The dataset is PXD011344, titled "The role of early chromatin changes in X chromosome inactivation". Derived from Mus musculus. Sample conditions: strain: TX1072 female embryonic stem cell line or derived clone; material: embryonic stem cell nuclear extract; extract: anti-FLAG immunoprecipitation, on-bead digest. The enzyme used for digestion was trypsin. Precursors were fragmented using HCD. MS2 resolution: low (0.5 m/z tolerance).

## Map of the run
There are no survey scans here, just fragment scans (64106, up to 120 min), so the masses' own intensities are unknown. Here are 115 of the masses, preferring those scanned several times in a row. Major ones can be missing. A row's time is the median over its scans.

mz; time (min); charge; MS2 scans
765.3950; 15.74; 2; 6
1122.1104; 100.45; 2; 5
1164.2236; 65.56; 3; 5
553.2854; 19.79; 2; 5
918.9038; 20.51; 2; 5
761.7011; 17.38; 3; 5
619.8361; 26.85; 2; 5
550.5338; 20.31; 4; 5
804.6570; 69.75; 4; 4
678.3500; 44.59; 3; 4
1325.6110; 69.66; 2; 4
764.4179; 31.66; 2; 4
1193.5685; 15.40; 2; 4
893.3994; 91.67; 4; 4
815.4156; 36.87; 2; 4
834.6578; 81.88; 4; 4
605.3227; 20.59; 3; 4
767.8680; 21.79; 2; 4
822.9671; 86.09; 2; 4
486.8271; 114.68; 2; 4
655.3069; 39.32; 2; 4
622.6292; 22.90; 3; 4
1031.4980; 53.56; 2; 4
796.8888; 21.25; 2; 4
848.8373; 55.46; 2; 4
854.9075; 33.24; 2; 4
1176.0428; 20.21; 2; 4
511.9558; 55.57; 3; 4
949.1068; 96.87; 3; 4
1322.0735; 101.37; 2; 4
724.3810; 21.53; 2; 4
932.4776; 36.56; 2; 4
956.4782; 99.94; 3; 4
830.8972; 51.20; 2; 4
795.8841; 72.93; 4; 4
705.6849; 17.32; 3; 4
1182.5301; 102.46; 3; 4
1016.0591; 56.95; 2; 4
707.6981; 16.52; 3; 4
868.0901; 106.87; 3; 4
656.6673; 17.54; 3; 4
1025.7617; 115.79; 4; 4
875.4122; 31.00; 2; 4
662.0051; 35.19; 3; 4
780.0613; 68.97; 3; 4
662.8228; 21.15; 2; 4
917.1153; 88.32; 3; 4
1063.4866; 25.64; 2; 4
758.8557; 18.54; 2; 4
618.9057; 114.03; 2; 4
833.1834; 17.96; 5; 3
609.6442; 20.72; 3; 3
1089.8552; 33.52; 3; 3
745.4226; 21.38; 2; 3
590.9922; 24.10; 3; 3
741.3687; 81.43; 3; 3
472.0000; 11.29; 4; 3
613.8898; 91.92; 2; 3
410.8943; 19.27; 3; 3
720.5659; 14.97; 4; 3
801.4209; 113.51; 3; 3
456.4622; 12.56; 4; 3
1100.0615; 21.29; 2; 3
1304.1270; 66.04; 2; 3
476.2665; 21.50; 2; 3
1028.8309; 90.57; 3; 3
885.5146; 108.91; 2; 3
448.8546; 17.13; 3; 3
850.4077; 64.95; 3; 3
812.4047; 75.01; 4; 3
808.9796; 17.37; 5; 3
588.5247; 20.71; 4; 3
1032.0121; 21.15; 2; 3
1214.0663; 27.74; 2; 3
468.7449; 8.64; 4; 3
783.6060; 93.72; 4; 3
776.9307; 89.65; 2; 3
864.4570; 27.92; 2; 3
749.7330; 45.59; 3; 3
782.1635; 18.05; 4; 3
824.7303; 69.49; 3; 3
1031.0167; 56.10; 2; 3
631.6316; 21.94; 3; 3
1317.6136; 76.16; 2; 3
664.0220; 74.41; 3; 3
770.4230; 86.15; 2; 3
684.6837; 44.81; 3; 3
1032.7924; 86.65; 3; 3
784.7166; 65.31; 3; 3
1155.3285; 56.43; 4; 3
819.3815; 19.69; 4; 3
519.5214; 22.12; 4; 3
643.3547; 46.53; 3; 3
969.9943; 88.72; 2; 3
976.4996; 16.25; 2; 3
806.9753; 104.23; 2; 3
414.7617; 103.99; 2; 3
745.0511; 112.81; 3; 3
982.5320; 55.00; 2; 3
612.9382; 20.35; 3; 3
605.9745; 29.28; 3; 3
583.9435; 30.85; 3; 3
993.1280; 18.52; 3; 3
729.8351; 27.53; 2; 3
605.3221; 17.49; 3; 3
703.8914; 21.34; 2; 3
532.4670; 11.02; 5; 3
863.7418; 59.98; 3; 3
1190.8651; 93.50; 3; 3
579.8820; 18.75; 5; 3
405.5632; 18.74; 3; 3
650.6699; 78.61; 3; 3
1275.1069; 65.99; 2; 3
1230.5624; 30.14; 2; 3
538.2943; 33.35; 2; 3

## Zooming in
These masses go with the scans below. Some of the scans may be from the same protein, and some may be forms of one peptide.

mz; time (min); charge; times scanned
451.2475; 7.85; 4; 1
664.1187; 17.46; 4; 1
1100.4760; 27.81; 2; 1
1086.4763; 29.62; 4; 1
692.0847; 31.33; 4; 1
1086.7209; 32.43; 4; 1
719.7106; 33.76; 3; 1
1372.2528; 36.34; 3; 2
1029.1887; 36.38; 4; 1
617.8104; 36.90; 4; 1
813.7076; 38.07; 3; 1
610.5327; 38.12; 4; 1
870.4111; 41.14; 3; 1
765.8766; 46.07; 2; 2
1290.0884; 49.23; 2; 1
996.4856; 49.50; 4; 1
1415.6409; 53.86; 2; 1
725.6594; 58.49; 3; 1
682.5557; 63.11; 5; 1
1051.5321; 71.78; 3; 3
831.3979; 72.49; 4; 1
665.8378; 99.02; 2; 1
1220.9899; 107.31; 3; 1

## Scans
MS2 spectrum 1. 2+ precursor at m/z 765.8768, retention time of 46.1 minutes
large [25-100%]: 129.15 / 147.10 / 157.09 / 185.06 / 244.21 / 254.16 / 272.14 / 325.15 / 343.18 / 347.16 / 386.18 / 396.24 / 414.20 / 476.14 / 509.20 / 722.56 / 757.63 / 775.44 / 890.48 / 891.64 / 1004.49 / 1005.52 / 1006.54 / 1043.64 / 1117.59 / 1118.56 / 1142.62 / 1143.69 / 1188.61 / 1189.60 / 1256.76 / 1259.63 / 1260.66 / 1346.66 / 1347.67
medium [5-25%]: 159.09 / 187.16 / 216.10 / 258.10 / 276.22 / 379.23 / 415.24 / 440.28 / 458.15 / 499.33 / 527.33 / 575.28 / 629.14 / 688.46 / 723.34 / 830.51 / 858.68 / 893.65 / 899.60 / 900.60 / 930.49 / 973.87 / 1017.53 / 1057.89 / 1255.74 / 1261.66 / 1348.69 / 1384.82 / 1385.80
Explained peaks:
129.15 → y1-18
147.10 → y1
157.09 → a2
185.06 → b2
244.21 → y2
254.16 → b3-18
272.14 → b3
325.15 → b4-18
343.18 → b4
347.16 → y3
379.23 → y7-18^2
386.18 → a5
396.24 → b5-18
414.20 → b5
415.24 → b5 iso1
458.15 → y4-18
476.14 → y4
499.33 → a6
509.20 → b6-18
527.33 → b6
575.28 → y5
688.46 → y6
722.56 → y14^2
775.44 → y7
890.48 → y8
891.64 → y8 iso1
1004.49 → y9
1005.52 → y9 iso1
1117.59 → y10
1118.56 → y10 iso1
1188.61 → y11
1189.60 → y11 iso1
1259.63 → y12
1260.66 → y12 iso1
1346.66 → y13
ID: SPSAALNDSLVECPK 99%
Source protein: Centrosomal protein of 55 kDa (Cep55, Q8BT07)

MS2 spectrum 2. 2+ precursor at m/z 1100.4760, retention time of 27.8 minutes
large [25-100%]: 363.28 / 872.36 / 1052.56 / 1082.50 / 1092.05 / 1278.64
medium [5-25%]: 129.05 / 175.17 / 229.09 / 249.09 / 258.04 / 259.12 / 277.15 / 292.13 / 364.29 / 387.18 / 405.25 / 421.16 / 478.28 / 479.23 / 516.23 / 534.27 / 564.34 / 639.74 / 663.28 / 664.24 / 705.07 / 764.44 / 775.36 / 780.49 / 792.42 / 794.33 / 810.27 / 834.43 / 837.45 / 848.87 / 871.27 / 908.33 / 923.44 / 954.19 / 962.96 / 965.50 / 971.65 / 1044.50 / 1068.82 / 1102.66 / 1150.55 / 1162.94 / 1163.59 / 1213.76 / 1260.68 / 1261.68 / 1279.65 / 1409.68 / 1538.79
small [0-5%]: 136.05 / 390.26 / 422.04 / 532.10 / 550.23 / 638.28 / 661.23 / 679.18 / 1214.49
Explained peaks:
136.05 → Imm-Y
175.17 → y1
387.18 → y3-18
405.25 → y3
516.23 → y4-18
534.27 → y4
775.36 → y6-18
1260.68 → b10-18
1261.68 → b10-17
1278.64 → b10
1279.65 → b10 iso1
1538.79 → b12
ID: HPEEDHLYQEEMQEMVR 90%
Source protein: Nitric oxide synthase, inducible (Nos2, P29477)

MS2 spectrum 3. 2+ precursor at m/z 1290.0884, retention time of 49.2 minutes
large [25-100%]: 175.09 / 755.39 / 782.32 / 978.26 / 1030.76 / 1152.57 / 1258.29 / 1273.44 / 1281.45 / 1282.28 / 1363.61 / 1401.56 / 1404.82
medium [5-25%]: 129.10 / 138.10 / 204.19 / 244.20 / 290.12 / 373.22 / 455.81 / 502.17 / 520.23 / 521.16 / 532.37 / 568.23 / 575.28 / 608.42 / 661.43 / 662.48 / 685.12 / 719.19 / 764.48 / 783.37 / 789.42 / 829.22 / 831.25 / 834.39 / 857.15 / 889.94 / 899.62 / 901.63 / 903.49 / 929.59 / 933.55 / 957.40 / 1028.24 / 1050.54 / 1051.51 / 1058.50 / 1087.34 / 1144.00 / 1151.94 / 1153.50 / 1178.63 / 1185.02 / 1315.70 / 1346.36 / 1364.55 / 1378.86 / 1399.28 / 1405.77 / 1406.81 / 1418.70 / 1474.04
Explained peaks:
175.09 → y1
290.12 → y2
502.17 → b4-18
520.23 → b4
521.16 → b4 iso1
532.37 → y4
661.43 → y5
782.32 → b6
783.37 → b6 iso1
789.42 → y6
899.62 → y15^2
903.49 → y7
1030.76 → y17^2
1050.54 → y8
1058.50 → b8
1151.94 → y19^2
1178.63 → y9
1281.45 → parent-18^2
1363.61 → y11
1364.55 → y11 iso1
1401.56 → b12
ID: FEKDFDFESANAQFNKEEIDR 99%
Source protein: Protein LSM14 homolog A (Lsm14a, Q8K2F8)

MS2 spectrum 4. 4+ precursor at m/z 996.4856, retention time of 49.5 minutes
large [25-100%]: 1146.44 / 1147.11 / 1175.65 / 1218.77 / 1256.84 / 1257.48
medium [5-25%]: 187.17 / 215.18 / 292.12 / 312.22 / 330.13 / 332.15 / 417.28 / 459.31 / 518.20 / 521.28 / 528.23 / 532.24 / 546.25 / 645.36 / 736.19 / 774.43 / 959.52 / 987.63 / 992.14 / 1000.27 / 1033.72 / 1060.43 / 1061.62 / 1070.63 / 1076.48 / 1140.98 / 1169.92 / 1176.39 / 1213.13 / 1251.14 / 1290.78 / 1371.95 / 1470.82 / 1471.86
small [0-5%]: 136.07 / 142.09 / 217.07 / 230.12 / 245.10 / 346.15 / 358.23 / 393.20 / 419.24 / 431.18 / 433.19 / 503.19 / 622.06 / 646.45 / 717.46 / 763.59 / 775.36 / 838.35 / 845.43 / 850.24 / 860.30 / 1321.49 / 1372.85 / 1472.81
Explained peaks:
187.17 → a2
215.18 → b2
312.22 → b3-18
330.13 → b3
417.28 → y3
459.31 → b4
528.23 → b5-18
532.24 → y4
546.25 → b5
622.06 → y11^2
645.36 → y5
646.45 → y5 iso1
736.19 → b13^2
774.43 → y6
775.36 → y6 iso1
838.35 → y23^3
845.43 → y7
959.52 → y8
1000.27 → y18^2
1033.72 → y28^3
1076.48 → y29^3
1146.44 → y31^3
1175.65 → y32^3
1256.84 → y23^2 or y34^3
1290.78 → y35^3
1321.49 → y24^2
1470.82 → b13
ID: LTDESPIQENLTEKGNTLPERTSGEPSVNAEIDQNR isolated at M+1 35%; or LTDESPIQENLTEKGNTLPER(cit)TSGEPSVNAEIDQNR 15%; or LTDESPIQENLTEKGN(deam)TLPERTSGEPSVNAEIDQNR 10%; or LTDESPIQEN(deam)LTEKGNTLPERTSGEPSVNAEIDQNR 10%; or anything else 30%
Source protein: Telomere-associated protein RIF1 (Rif1, Q6PR54), if the peptide is right

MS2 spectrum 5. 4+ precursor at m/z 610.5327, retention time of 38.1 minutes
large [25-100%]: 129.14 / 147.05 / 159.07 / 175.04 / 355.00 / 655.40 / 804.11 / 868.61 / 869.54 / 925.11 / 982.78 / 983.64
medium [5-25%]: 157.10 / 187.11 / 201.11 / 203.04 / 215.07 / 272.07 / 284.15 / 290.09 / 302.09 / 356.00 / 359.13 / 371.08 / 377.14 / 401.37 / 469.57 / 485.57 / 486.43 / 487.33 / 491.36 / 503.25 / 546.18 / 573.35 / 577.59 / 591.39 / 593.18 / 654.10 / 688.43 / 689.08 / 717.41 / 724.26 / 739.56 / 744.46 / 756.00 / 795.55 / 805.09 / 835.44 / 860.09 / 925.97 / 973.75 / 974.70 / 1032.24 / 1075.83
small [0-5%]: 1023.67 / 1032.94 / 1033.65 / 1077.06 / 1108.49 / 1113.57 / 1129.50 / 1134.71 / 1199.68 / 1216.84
Explained peaks:
129.14 → y1-18
147.05 → y1 or a2
157.10 → b2-18
175.04 → b2
272.07 → b3-18
290.09 → b3
359.13 → b4-18 or y3-18
546.18 → b10^2 or y9^2
573.35 → b6-18 or y14-18^3
591.39 → b6
655.40 → y16^3
688.43 → y17^3 or b18^3
717.41 → y18^3
739.56 → y12^2
756.00 → y19^3
804.11 → y13^2
835.44 → y7
868.61 → y14^2
925.11 → y15^2
982.78 → y16^2
1032.24 → y17^2 or b18^2
1075.83 → y18^2
ID: SSDSVDIEEQEEKKAEEEVMK 99%
Source protein: Telomere-associated protein RIF1 (Rif1, Q6PR54)

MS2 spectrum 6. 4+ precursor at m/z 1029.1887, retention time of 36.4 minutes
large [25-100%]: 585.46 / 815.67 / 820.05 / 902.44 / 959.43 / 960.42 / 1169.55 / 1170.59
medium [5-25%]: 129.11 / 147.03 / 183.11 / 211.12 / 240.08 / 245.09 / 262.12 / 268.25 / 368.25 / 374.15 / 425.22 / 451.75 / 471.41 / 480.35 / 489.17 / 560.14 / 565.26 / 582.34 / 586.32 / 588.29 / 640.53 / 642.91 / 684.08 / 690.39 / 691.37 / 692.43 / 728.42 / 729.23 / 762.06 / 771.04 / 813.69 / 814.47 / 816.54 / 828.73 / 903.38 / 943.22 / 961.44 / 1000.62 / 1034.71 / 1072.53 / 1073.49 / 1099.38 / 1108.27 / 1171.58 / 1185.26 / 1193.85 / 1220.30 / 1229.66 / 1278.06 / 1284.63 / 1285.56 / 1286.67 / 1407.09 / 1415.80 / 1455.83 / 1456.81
Explained peaks:
129.11 → y1-18
147.03 → y1
240.08 → b2-18
245.09 → y2-17
262.12 → y2
368.25 → b3-18
425.22 → y3
451.75 → y7^2
480.35 → y8^2
565.26 → b5-17
582.34 → b5
585.46 → y10^2
588.29 → y4
642.91 → y11^2
691.37 → y5
771.04 → b15^2
902.44 → y7
903.38 → y7 iso1
943.22 → b18^2
959.43 → y8
960.42 → y8 iso1
1034.71 → b20-18^2
1072.53 → y9
1073.49 → y9 iso1
1108.27 → b21^2
1169.55 → y10
1170.59 → y10 iso1
1193.85 → b23^2
1220.30 → b24-18^2
1284.63 → y11
1285.56 → y11 iso1
1415.80 → b27^2
ID: QEKPVNGEDKGDSGVDTQNSEGNADEEDPLGPNCYYDK 99%
Source protein: Protein LSM14 homolog A (Lsm14a, Q8K2F8)

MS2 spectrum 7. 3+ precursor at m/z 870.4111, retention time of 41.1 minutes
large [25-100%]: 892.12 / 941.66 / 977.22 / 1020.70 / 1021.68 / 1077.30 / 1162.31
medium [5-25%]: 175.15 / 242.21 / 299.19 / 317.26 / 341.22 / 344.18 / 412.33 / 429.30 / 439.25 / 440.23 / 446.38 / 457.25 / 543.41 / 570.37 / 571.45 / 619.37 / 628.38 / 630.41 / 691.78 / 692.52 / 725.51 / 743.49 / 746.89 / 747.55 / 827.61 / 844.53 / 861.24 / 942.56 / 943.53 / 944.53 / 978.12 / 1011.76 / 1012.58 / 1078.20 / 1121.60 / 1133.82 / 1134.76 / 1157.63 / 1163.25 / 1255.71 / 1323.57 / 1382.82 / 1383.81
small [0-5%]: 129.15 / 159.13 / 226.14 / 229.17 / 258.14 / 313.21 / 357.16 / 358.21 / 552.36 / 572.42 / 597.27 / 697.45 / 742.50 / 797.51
Explained peaks:
159.13 → b2
175.15 → y1
344.18 → b4
429.30 → a5
439.25 → b5-18
440.23 → b5-17
457.25 → b5
570.37 → b6
619.37 → y5
747.55 → y6
827.61 → b9 or y15^2
892.12 → y16^2
941.66 → y17^2
977.22 → y18^2
1011.76 → y19-18^2
1020.70 → y19^2
1077.30 → y20^2
1121.60 → y10
1133.82 → y21^2
1157.63 → b12
1162.31 → y22^2
1323.57 → y12
ID: ASQGLISAVENSESDSSEAKEEVSR 99%
Source protein: Telomere-associated protein RIF1 (Rif1, Q6PR54)

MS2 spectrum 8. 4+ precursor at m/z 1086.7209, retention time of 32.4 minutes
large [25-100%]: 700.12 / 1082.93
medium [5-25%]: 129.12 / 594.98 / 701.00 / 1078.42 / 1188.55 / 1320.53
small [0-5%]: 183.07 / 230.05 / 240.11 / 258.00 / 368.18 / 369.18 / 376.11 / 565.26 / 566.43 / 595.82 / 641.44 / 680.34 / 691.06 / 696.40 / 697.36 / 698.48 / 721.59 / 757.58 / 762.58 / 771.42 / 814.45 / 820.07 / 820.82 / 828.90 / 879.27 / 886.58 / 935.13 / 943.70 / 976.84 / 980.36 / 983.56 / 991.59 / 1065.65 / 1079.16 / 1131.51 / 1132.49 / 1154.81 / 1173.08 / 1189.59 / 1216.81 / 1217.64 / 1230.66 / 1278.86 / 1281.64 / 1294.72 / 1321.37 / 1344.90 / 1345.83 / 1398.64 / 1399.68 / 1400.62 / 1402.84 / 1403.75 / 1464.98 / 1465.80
Compared with scan 6, this peptide measures about 230.13 Da heavier. Shared peaks include scan 6's b15^2. Moved by the same mass, divided by the ion's charge: scan 6's y7^2 to 566.43 (y9^2 here), y8^2 to 594.98 (y10^2 here), y10^2 to 700.12 (y12^2 here), y11^2 to 757.58 (y13^2 here).
Explained peaks:
129.12 → y1-18
566.43 → y9^2
594.98 → y10^2
700.12 → y12^2
757.58 → y13^2
771.42 → b15^2
1131.51 → y9
1132.49 → y9 iso1
1173.08 → y21^2
1188.55 → y10
1189.59 → y10 iso1
1216.81 → y34^3
1320.53 → y37^3
1344.90 → y24^2
1398.64 → y12
1399.68 → y12 iso1
ID: QEKPVN(deam)GEDKGDSGVDTQNSEGNADEEDPLGPNCYYDKTK 80%; or anything else 20%
Source protein: Protein LSM14 homolog A (Lsm14a, Q8K2F8), if the peptide is right

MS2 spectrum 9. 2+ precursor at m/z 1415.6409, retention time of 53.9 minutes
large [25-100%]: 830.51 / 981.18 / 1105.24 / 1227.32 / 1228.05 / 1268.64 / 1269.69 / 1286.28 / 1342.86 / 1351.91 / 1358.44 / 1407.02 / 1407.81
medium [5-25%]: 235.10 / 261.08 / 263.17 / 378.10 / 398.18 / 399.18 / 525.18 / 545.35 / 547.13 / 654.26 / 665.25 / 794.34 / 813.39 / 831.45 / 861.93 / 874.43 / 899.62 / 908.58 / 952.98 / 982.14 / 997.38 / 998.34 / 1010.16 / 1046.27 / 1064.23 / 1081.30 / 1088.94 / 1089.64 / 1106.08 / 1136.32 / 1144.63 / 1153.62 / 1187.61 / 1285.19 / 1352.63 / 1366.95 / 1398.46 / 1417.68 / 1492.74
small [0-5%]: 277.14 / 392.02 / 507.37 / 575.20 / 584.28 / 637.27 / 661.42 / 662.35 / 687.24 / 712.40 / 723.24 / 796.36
Explained peaks:
235.10 → a2
261.08 → y2
263.17 → b2
378.10 → b3
398.18 → y3
507.37 → b4-18
525.18 → b4
545.35 → y4
654.26 → b5
723.24 → b6-18
794.34 → b7-18
813.39 → y6-17
830.51 → y6
831.45 → y6 iso1
952.98 → y15^2
997.38 → b9
998.34 → b9 iso1
1010.16 → y16^2
1088.94 → y18^2
1144.63 → y19-18^2
1153.62 → y19^2
1187.61 → y9
1227.32 → y20^2
1342.86 → b22^2
1358.44 → y22^2
1407.02 → parent-18^2
ID: DFDFESANAQFNKEEIDREFHNK 99%
Source protein: Protein LSM14 homolog A (Lsm14a, Q8K2F8)

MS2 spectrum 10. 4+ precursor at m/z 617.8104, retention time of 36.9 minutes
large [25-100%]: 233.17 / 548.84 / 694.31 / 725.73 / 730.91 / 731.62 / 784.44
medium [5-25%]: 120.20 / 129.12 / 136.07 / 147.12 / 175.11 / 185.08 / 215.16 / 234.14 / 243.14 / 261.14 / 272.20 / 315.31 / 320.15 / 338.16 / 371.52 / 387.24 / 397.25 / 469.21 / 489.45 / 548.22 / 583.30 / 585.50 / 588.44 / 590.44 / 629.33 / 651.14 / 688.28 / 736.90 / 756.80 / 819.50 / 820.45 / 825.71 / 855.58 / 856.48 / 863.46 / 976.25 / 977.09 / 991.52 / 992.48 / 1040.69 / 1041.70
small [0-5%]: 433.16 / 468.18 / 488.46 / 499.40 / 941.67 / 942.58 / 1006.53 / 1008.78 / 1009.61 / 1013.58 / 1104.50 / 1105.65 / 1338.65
Explained peaks: -
ID: no reliable match

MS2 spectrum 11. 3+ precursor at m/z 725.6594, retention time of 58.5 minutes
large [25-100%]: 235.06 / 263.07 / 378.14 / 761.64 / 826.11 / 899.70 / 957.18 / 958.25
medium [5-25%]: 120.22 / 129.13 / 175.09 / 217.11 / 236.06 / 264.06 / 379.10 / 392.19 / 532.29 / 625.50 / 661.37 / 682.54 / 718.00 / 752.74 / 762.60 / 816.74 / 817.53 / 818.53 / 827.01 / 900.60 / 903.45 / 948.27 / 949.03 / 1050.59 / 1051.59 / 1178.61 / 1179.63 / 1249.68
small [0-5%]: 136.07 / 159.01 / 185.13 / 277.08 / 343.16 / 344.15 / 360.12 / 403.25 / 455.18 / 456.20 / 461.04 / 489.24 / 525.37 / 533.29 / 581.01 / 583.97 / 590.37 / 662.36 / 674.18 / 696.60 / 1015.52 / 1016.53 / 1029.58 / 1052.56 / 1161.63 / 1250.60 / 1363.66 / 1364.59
Against scan 3, the neutral mass is about 404.21 Da lighter. The peaks in common include scan 3's y1, y4, y5, y7, y8, y9, y11 and y15^2. Moved by the same mass: scan 3's b6 to 378.14 (b3 here).
Explained peaks:
120.22 → Imm-F
175.09 → y1
235.06 → a2
263.07 → b2
360.12 → b3-18
378.14 → b3
379.10 → b3 iso1
403.25 → y3
532.29 → y4
533.29 → y4 iso1
625.50 → y10^2
661.37 → y5
662.36 → y5 iso1
682.54 → y11^2
718.00 → y12^2
761.64 → y13^2
826.11 → y14^2
899.70 → y15^2
903.45 → y7
948.27 → y16-18^2 or y16-17^2
957.18 → y16^2
1050.59 → y8
1051.59 → y8 iso1
1178.61 → y9
1179.63 → y9 iso1
1249.68 → y10
1250.60 → y10 iso1
1363.66 → y11
1364.59 → y11 iso1
ID: DFDFESANAQFNKEEIDR 99%
Source protein: Protein LSM14 homolog A (Lsm14a, Q8K2F8)

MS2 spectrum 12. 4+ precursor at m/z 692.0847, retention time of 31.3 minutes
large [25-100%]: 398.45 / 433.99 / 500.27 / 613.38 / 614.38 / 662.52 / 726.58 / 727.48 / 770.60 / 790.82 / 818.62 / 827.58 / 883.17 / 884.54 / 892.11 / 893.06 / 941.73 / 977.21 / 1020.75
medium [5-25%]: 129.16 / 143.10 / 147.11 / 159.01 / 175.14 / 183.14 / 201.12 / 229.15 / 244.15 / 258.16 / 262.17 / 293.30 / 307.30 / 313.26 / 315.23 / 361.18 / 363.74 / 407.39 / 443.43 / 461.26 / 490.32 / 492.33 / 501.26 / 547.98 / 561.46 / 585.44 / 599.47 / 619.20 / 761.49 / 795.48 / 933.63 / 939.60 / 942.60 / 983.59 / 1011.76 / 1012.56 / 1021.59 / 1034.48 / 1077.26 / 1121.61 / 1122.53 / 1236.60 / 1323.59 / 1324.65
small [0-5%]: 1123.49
Relative to scan 7, this peptide measures about 156.10 Da heavier. Shared peaks include scan 7's y5, y10, y12, y16^2, y17^2, y18^2, y19^2 and y20^2. Shifted by that mass: that scan's b2 to 315.23 (b3 here), b4 to 500.27 (b5 here), b5 to 613.38 (b6 here), b6 to 726.58 (b7 here).
Explained peaks:
129.16 → a1
175.14 → y1
244.15 → y2-18
262.17 → y2
307.30 → b6^2
315.23 → b3
361.18 → y3
363.74 → b7^2
407.39 → b8^2
490.32 → y4
492.33 → b10^2
500.27 → b5
501.26 → b5 iso1
561.46 → y10^2
585.44 → a6
613.38 → b6
614.38 → b6 iso1
619.20 → y5
662.52 → y12^2
726.58 → b7
761.49 → y14-18^2
770.60 → y14^2
795.48 → b8-18
818.62 → y7
827.58 → y15^2
884.54 → b9
892.11 → y16^2
941.73 → y17^2
977.21 → y18^2
983.59 → b10
1011.76 → y19-18^2
1020.75 → y19^2
1034.48 → y9
1077.26 → y20^2
1121.61 → y10
1122.53 → y10 iso1
1236.60 → y11
1323.59 → y12
1324.65 → y12 iso1
ID: RASQGLISAVENSESDSSEAKEEVSR 99%
Source protein: Telomere-associated protein RIF1 (Rif1, Q6PR54)

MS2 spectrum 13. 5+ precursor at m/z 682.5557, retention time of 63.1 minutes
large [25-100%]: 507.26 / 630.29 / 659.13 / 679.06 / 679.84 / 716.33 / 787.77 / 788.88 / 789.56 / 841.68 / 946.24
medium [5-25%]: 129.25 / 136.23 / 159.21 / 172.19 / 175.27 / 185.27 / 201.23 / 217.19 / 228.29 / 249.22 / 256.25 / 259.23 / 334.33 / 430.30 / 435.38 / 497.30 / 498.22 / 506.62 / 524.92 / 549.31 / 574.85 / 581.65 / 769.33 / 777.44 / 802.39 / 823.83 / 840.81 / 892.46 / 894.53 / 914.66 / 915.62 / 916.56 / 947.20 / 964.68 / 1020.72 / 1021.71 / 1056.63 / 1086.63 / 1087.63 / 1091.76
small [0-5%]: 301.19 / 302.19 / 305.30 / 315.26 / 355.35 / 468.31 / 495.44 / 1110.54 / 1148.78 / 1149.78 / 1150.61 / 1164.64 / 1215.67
Explained peaks:
136.23 → Imm-Y
172.19 → b3^2
175.27 → y1
228.29 → a2
256.25 → b2
305.30 → y2-17
315.26 → a3
435.38 → y3
524.92 → b9^2
630.29 → b6-18
679.06 → parent-18^5
777.44 → b7
787.77 → y19^3
892.46 → b8
946.24 → y15^2
1086.63 → y8
1215.67 → y9
ID: VRSFGTEDRPTDRPIPPRDEVFEYIIFR isolated at M+1 90%
Source protein: Protein LSM14 homolog A (Lsm14a, Q8K2F8)

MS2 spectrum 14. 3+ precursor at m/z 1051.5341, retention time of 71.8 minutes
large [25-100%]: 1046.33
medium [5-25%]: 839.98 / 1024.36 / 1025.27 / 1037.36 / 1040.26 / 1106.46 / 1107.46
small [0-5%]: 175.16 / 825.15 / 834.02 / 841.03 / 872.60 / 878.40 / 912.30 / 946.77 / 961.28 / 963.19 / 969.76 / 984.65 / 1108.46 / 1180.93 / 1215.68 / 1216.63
Explained peaks:
175.16 → y1
834.02 → b15^2
872.60 → b8-18
969.76 → b17^2
1024.36 → y16^2
1106.46 → b10
1107.46 → b10 iso1
1215.68 → y9
ID: SFGTEDRPTDRPIPPRDEVFEYIIFR 90%
Source protein: Protein LSM14 homolog A (Lsm14a, Q8K2F8)

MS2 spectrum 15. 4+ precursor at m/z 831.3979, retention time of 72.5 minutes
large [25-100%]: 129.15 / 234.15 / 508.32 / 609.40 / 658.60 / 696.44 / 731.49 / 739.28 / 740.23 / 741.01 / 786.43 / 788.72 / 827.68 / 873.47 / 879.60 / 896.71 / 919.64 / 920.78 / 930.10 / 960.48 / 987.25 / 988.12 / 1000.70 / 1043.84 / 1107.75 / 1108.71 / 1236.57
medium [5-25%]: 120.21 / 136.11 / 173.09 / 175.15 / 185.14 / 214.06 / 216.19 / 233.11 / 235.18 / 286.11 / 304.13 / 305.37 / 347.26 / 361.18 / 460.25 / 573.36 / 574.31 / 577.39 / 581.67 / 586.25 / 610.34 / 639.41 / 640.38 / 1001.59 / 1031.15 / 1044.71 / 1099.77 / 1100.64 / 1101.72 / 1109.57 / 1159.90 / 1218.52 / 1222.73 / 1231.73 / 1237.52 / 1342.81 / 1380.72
Explained peaks:
120.21 → Imm-F
175.15 → y1
216.19 → b2
361.18 → y2
508.32 → y3
639.41 → y4
731.49 → b14^2
786.43 → y5
788.72 → b22^3 or b15^2
873.47 → y6
960.48 → y7
1043.84 → b20^2
1099.77 → y19^2 or b21-18^2
1107.75 → y8
1108.71 → b21^2
1218.52 → y9-18
1236.57 → y9
1237.52 → y9 iso1
1342.81 → b25^2
ID: SKPLQ(deam)EAVDRGHAADGPENLEFSSFMFWR 50%; or SKPLQEAVDRGHAADGPENLEFSSFMFWR isolated at M+1 15%; or SKPLQEAVDRGHAADGPEN(deam)LEFSSFMFWR 10%; or SKPLQEAVDR(cit)GHAADGPENLEFSSFMFWR 5%; or anything else 20%
Source protein: RNA-binding protein NOB1 (Nob1, Q8BW10)

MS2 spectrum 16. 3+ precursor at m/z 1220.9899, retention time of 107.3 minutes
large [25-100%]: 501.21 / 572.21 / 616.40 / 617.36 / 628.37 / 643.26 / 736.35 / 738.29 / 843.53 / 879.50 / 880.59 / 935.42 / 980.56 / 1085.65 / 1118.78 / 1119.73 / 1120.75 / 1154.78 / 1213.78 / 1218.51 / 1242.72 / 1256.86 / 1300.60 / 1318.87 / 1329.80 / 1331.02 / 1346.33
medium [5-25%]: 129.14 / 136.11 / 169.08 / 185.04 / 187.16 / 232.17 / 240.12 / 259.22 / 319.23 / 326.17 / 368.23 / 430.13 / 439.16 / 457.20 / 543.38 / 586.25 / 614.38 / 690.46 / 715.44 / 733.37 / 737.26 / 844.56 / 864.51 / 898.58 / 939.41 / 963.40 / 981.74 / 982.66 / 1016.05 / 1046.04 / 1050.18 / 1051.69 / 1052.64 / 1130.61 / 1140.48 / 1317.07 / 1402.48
Explained peaks: -
ID: unknown

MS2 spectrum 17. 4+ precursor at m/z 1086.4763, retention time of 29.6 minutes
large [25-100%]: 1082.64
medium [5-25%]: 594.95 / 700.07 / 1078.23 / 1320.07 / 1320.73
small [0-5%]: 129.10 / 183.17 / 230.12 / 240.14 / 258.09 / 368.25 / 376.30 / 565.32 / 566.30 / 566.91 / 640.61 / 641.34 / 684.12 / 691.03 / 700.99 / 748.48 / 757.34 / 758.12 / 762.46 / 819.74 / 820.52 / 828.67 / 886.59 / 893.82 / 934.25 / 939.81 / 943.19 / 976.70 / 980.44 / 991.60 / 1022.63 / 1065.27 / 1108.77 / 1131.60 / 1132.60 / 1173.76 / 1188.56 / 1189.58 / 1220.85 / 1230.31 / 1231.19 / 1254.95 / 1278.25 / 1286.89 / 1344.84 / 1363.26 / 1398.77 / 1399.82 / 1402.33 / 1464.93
Relative to scan 6, the neutral mass is about 229.15 Da heavier. Moved by the same mass, divided by the ion's charge: scan 6's y7 to 1131.60 (y9 here), y7^2 to 566.30 (y9^2 here), y8 to 1188.56 (y10 here), y8^2 to 594.95 (y10^2 here), y10 to 1398.77 (y12 here).
Explained peaks:
129.10 → y1-18
368.25 → b3-18
566.30 → y9^2
594.95 → y10^2
700.07 → y12^2
886.59 → y15^2
1065.27 → y19^2
1131.60 → y9
1132.60 → y9 iso1
1188.56 → y10
1189.58 → y10 iso1
1230.31 → y22^2
1320.07 → y37^3
1344.84 → y24^2
1398.77 → y12
1399.82 → y12 iso1
ID: QEKPVNGEDKGDSGVDTQNSEGNADEEDPLGPNCYYDKTK 90%
Source protein: Protein LSM14 homolog A (Lsm14a, Q8K2F8)

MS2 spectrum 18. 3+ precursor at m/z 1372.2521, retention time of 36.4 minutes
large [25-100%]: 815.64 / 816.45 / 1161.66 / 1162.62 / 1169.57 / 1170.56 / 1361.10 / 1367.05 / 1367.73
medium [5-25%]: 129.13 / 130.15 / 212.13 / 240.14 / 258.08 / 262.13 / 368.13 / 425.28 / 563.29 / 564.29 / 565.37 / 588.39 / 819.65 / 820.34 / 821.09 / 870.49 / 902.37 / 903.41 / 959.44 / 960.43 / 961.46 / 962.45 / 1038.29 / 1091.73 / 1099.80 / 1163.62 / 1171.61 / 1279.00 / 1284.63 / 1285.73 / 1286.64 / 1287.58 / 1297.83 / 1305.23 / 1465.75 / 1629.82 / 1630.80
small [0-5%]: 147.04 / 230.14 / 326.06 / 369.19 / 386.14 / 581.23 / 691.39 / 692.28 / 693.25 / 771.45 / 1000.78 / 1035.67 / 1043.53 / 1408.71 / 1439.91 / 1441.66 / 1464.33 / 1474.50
Explained peaks:
129.13 → y1-18
147.04 → y1
230.14 → a2
240.14 → b2-18
258.08 → b2
262.13 → y2
386.14 → b3
425.28 → y3
563.29 → b10^2
565.37 → b5-17
588.39 → y4
691.39 → y5
819.65 → b16-18^2 or b24^3
902.37 → y7
959.44 → y8
960.43 → y8 iso1
1043.53 → b20^2
1169.57 → y10
1170.56 → y21-18^2 or b34-18^3
1284.63 → y11
1285.73 → y11 iso1
1287.58 → y23^2
1367.73 → b13-17
1441.66 → b14
1464.33 → b28-18^2
ID: QEKPVNGEDKGDSGVDTQNSEGNADEEDPLGPNCYYDK isolated at M+1 85%; or anything else 15%
Source protein: Protein LSM14 homolog A (Lsm14a, Q8K2F8)

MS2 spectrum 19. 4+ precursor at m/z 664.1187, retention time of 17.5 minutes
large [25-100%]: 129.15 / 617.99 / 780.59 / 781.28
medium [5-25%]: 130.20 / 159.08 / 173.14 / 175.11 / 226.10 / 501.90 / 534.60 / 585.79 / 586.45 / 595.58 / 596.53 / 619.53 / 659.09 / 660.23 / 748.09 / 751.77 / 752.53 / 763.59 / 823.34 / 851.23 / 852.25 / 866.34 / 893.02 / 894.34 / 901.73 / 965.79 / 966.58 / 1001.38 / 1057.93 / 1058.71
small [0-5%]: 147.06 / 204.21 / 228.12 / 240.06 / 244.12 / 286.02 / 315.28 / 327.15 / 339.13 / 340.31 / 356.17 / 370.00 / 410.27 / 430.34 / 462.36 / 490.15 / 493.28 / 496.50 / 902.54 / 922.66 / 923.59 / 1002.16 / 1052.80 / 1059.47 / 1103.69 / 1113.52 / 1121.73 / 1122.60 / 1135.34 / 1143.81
Explained peaks:
159.08 → a2
175.11 → y1
315.28 → b3
462.36 → b9^2
501.90 → y12^3
619.53 → y10^2
751.77 → y12^2
780.59 → y20^3
823.34 → y21^3
852.25 → b8
866.34 → y14^2
901.73 → y15^2
965.79 → y16^2
1001.38 → y17^2
1057.93 → y18^2
ID: SVKPQLAQAEVHKVPRPENEQLR 99%
Source protein: a variant or close relative of Protein LSM14 homolog A (Lsm14a, Q8K2F8)

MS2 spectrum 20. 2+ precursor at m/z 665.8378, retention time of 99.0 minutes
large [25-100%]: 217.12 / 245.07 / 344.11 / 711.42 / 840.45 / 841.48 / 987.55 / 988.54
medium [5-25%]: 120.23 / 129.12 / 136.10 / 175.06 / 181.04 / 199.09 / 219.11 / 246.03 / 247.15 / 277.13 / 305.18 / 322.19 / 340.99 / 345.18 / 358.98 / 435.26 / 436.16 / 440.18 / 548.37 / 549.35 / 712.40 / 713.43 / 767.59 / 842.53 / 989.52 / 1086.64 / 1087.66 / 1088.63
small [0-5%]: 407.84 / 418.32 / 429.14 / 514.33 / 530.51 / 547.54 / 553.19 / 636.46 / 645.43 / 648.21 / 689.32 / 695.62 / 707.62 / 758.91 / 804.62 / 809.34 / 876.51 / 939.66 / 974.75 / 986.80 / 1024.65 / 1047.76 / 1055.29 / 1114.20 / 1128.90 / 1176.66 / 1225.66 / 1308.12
Explained peaks:
120.23 → Imm-F
136.10 → Imm-Y
175.06 → y1
217.12 → a2
245.07 → b2
305.18 → y2-17
322.19 → y2
344.11 → b3
418.32 → y3-17
435.26 → y3
548.37 → y4
549.35 → y4 iso1
711.42 → y5
712.40 → y5 iso1
840.45 → y6
841.48 → y6 iso1
987.55 → y7
988.54 → y7 iso1
1086.64 → y8
1087.66 → y8 iso1
ID: DEVFEYIIFR 99%
Source protein: Protein LSM14 homolog A (Lsm14a, Q8K2F8)

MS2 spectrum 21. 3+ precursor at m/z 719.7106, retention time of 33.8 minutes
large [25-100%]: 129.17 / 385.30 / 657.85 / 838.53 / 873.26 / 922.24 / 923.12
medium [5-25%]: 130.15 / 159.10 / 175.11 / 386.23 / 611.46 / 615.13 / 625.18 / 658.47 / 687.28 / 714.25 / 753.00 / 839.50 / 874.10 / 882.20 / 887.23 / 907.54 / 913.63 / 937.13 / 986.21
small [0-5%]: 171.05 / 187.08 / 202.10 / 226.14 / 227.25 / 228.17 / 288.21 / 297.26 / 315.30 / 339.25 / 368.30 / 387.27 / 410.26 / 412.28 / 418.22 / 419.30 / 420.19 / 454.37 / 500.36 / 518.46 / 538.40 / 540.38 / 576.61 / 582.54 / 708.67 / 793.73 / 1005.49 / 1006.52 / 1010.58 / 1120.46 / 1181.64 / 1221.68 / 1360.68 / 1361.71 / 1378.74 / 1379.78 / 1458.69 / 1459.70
Explained peaks:
159.10 → a2
175.11 → y1
187.08 → b2
315.30 → b3
385.30 → y3
386.23 → y3 iso1
454.37 → y8-98^2
500.36 → y4
611.46 → b12-98^2
615.13 → y16^3
625.18 → y10^2
657.85 → y17^3
687.28 → parent-98^3
753.00 → y13^2
838.53 → y7
839.50 → y7 iso1
873.26 → y16-98^2 or y15^2
887.23 → b16^2
907.54 → y8-98
922.24 → y16^2
937.13 → y17-98^2
986.21 → y17^2
1221.68 → b12-98
ID: SVKPQLAQGRSS(ph)PQLDPLR 95%
Source protein: Protein LSM14 homolog A (Lsm14a, Q8K2F8)

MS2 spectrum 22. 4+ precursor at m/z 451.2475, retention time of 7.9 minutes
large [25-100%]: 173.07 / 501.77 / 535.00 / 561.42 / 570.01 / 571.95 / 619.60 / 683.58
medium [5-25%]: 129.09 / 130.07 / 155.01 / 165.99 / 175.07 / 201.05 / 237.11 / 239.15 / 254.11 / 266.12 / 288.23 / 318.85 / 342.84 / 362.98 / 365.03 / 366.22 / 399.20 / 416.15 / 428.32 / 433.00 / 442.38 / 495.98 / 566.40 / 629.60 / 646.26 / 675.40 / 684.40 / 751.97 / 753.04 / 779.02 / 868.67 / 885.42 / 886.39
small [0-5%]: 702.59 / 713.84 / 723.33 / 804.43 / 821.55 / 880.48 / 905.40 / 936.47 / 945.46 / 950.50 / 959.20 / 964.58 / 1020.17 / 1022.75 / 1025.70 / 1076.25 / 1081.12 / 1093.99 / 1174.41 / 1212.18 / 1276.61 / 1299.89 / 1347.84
Against scan 19, this peptide measures about 851.48 Da lighter. The peaks in common include scan 19's y1, y10^2, y12^2 and y12^3.
Explained peaks:
173.07 → a2
175.07 → y1
201.05 → b2
288.23 → y2
399.20 → y3-17
416.15 → y3
501.77 → y12^3
535.00 → y13^3
570.01 → y9^2
571.95 → b10^2 or y14-18^3
619.60 → y10^2
629.60 → b11^2
646.26 → b6-18
683.58 → y11^2
751.97 → y12^2
885.42 → y7
886.39 → y7 iso1
ID: AEVHKVPRPENEQLR 99%
Source protein: Protein LSM14 homolog A (Lsm14a, Q8K2F8)

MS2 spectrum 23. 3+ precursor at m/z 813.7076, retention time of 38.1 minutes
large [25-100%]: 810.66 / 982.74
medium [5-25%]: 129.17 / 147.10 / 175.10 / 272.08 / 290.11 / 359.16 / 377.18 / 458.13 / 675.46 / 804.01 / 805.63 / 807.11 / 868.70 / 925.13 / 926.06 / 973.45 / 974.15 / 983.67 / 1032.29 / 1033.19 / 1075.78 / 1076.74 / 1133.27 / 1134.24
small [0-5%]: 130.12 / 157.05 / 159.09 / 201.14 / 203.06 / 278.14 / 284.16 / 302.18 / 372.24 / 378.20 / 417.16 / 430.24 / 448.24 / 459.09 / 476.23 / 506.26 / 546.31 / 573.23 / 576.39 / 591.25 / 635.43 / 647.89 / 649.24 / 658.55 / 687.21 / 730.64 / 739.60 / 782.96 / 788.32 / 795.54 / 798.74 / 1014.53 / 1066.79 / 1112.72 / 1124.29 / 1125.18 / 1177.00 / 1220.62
Same neutral mass as scan 5, at another charge and at about the same time. The peaks in common include that scan's b3, b6, y12^2, y13^2, y14^2, y15^2, y16^2 and y18^2.
Explained peaks:
129.17 → y1-18
147.10 → y1
157.05 → b2-18
175.10 → b2
272.08 → b3-18
278.14 → y2
290.11 → b3
359.16 → b4-18
377.18 → b4 or y3
448.24 → a5
458.13 → b5-18
476.23 → b5
506.26 → y4
573.23 → b6-18
591.25 → b6
635.43 → y5
675.46 → y11^2
739.60 → y12^2
804.01 → y13^2
868.70 → y14^2
925.13 → y15^2
973.45 → y16-18^2
982.74 → y16^2
1032.29 → y17^2 or b18^2
1075.78 → y18^2
1133.27 → y19^2
1220.62 → y10
ID: SSDSVDIEEQEEKKAEEEVMK 99%
Source protein: Telomere-associated protein RIF1 (Rif1, Q6PR54)

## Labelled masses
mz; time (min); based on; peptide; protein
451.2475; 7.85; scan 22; AEVHKVPRPENEQLR; Lsm14a
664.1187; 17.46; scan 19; SVKPQLAQAEVHKVPRPENEQLR; a variant or close relative of Lsm14a
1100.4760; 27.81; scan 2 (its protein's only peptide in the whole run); HPEEDHLYQEEMQEMVR; Nos2 (rests on one peptide)
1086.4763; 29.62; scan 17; QEKPVNGEDKGDSGVDTQNSEGNADEEDPLGPNCYYDKTK; Lsm14a
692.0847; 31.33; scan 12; RASQGLISAVENSESDSSEAKEEVSR; Rif1
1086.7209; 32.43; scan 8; QEKPVN(deam)GEDKGDSGVDTQNSEGNADEEDPLGPNCYYDKTK (uncertain); Lsm14a, if the peptide is right
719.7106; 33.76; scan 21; SVKPQLAQGRSS(ph)PQLDPLR; Lsm14a
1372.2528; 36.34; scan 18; QEKPVNGEDKGDSGVDTQNSEGNADEEDPLGPNCYYDK isolated at M+1; Lsm14a
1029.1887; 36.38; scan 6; QEKPVNGEDKGDSGVDTQNSEGNADEEDPLGPNCYYDK; Lsm14a
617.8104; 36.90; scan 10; unassigned; -
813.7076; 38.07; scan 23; SSDSVDIEEQEEKKAEEEVMK; Rif1
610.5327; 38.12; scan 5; SSDSVDIEEQEEKKAEEEVMK; Rif1
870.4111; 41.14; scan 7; ASQGLISAVENSESDSSEAKEEVSR; Rif1
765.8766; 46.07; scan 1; SPSAALNDSLVECPK; Cep55
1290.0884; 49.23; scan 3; FEKDFDFESANAQFNKEEIDR; Lsm14a
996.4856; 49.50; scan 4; LTDESPIQENLTEKGNTLPERTSGEPSVNAEIDQNR isolated at M+1 (only a guess); Rif1, if the peptide is right
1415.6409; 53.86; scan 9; DFDFESANAQFNKEEIDREFHNK; Lsm14a
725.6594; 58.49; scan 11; DFDFESANAQFNKEEIDR; Lsm14a
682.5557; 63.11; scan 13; VRSFGTEDRPTDRPIPPRDEVFEYIIFR isolated at M+1; Lsm14a
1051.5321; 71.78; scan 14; SFGTEDRPTDRPIPPRDEVFEYIIFR; Lsm14a
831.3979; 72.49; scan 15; SKPLQ(deam)EAVDRGHAADGPENLEFSSFMFWR (modification uncertain); Nob1
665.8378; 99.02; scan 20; DEVFEYIIFR; Lsm14a
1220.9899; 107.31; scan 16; unassigned; -

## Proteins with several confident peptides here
- Scans 3, 6, 9, 11, 13, 14, 17, 18, 19, 20, 21 and 22: 11 peptides of Protein LSM14 homolog A (Lsm14a, Q8K2F8) or of its close relatives. Scan 8 may belong here too.
- Scans 5, 7, 12 and 23: 3 peptides of Telomere-associated protein RIF1 (Rif1, Q6PR54). These scans cover residues 1526-1551 and 1562-1582 of its 2419 residues. Scan 4 may belong here too.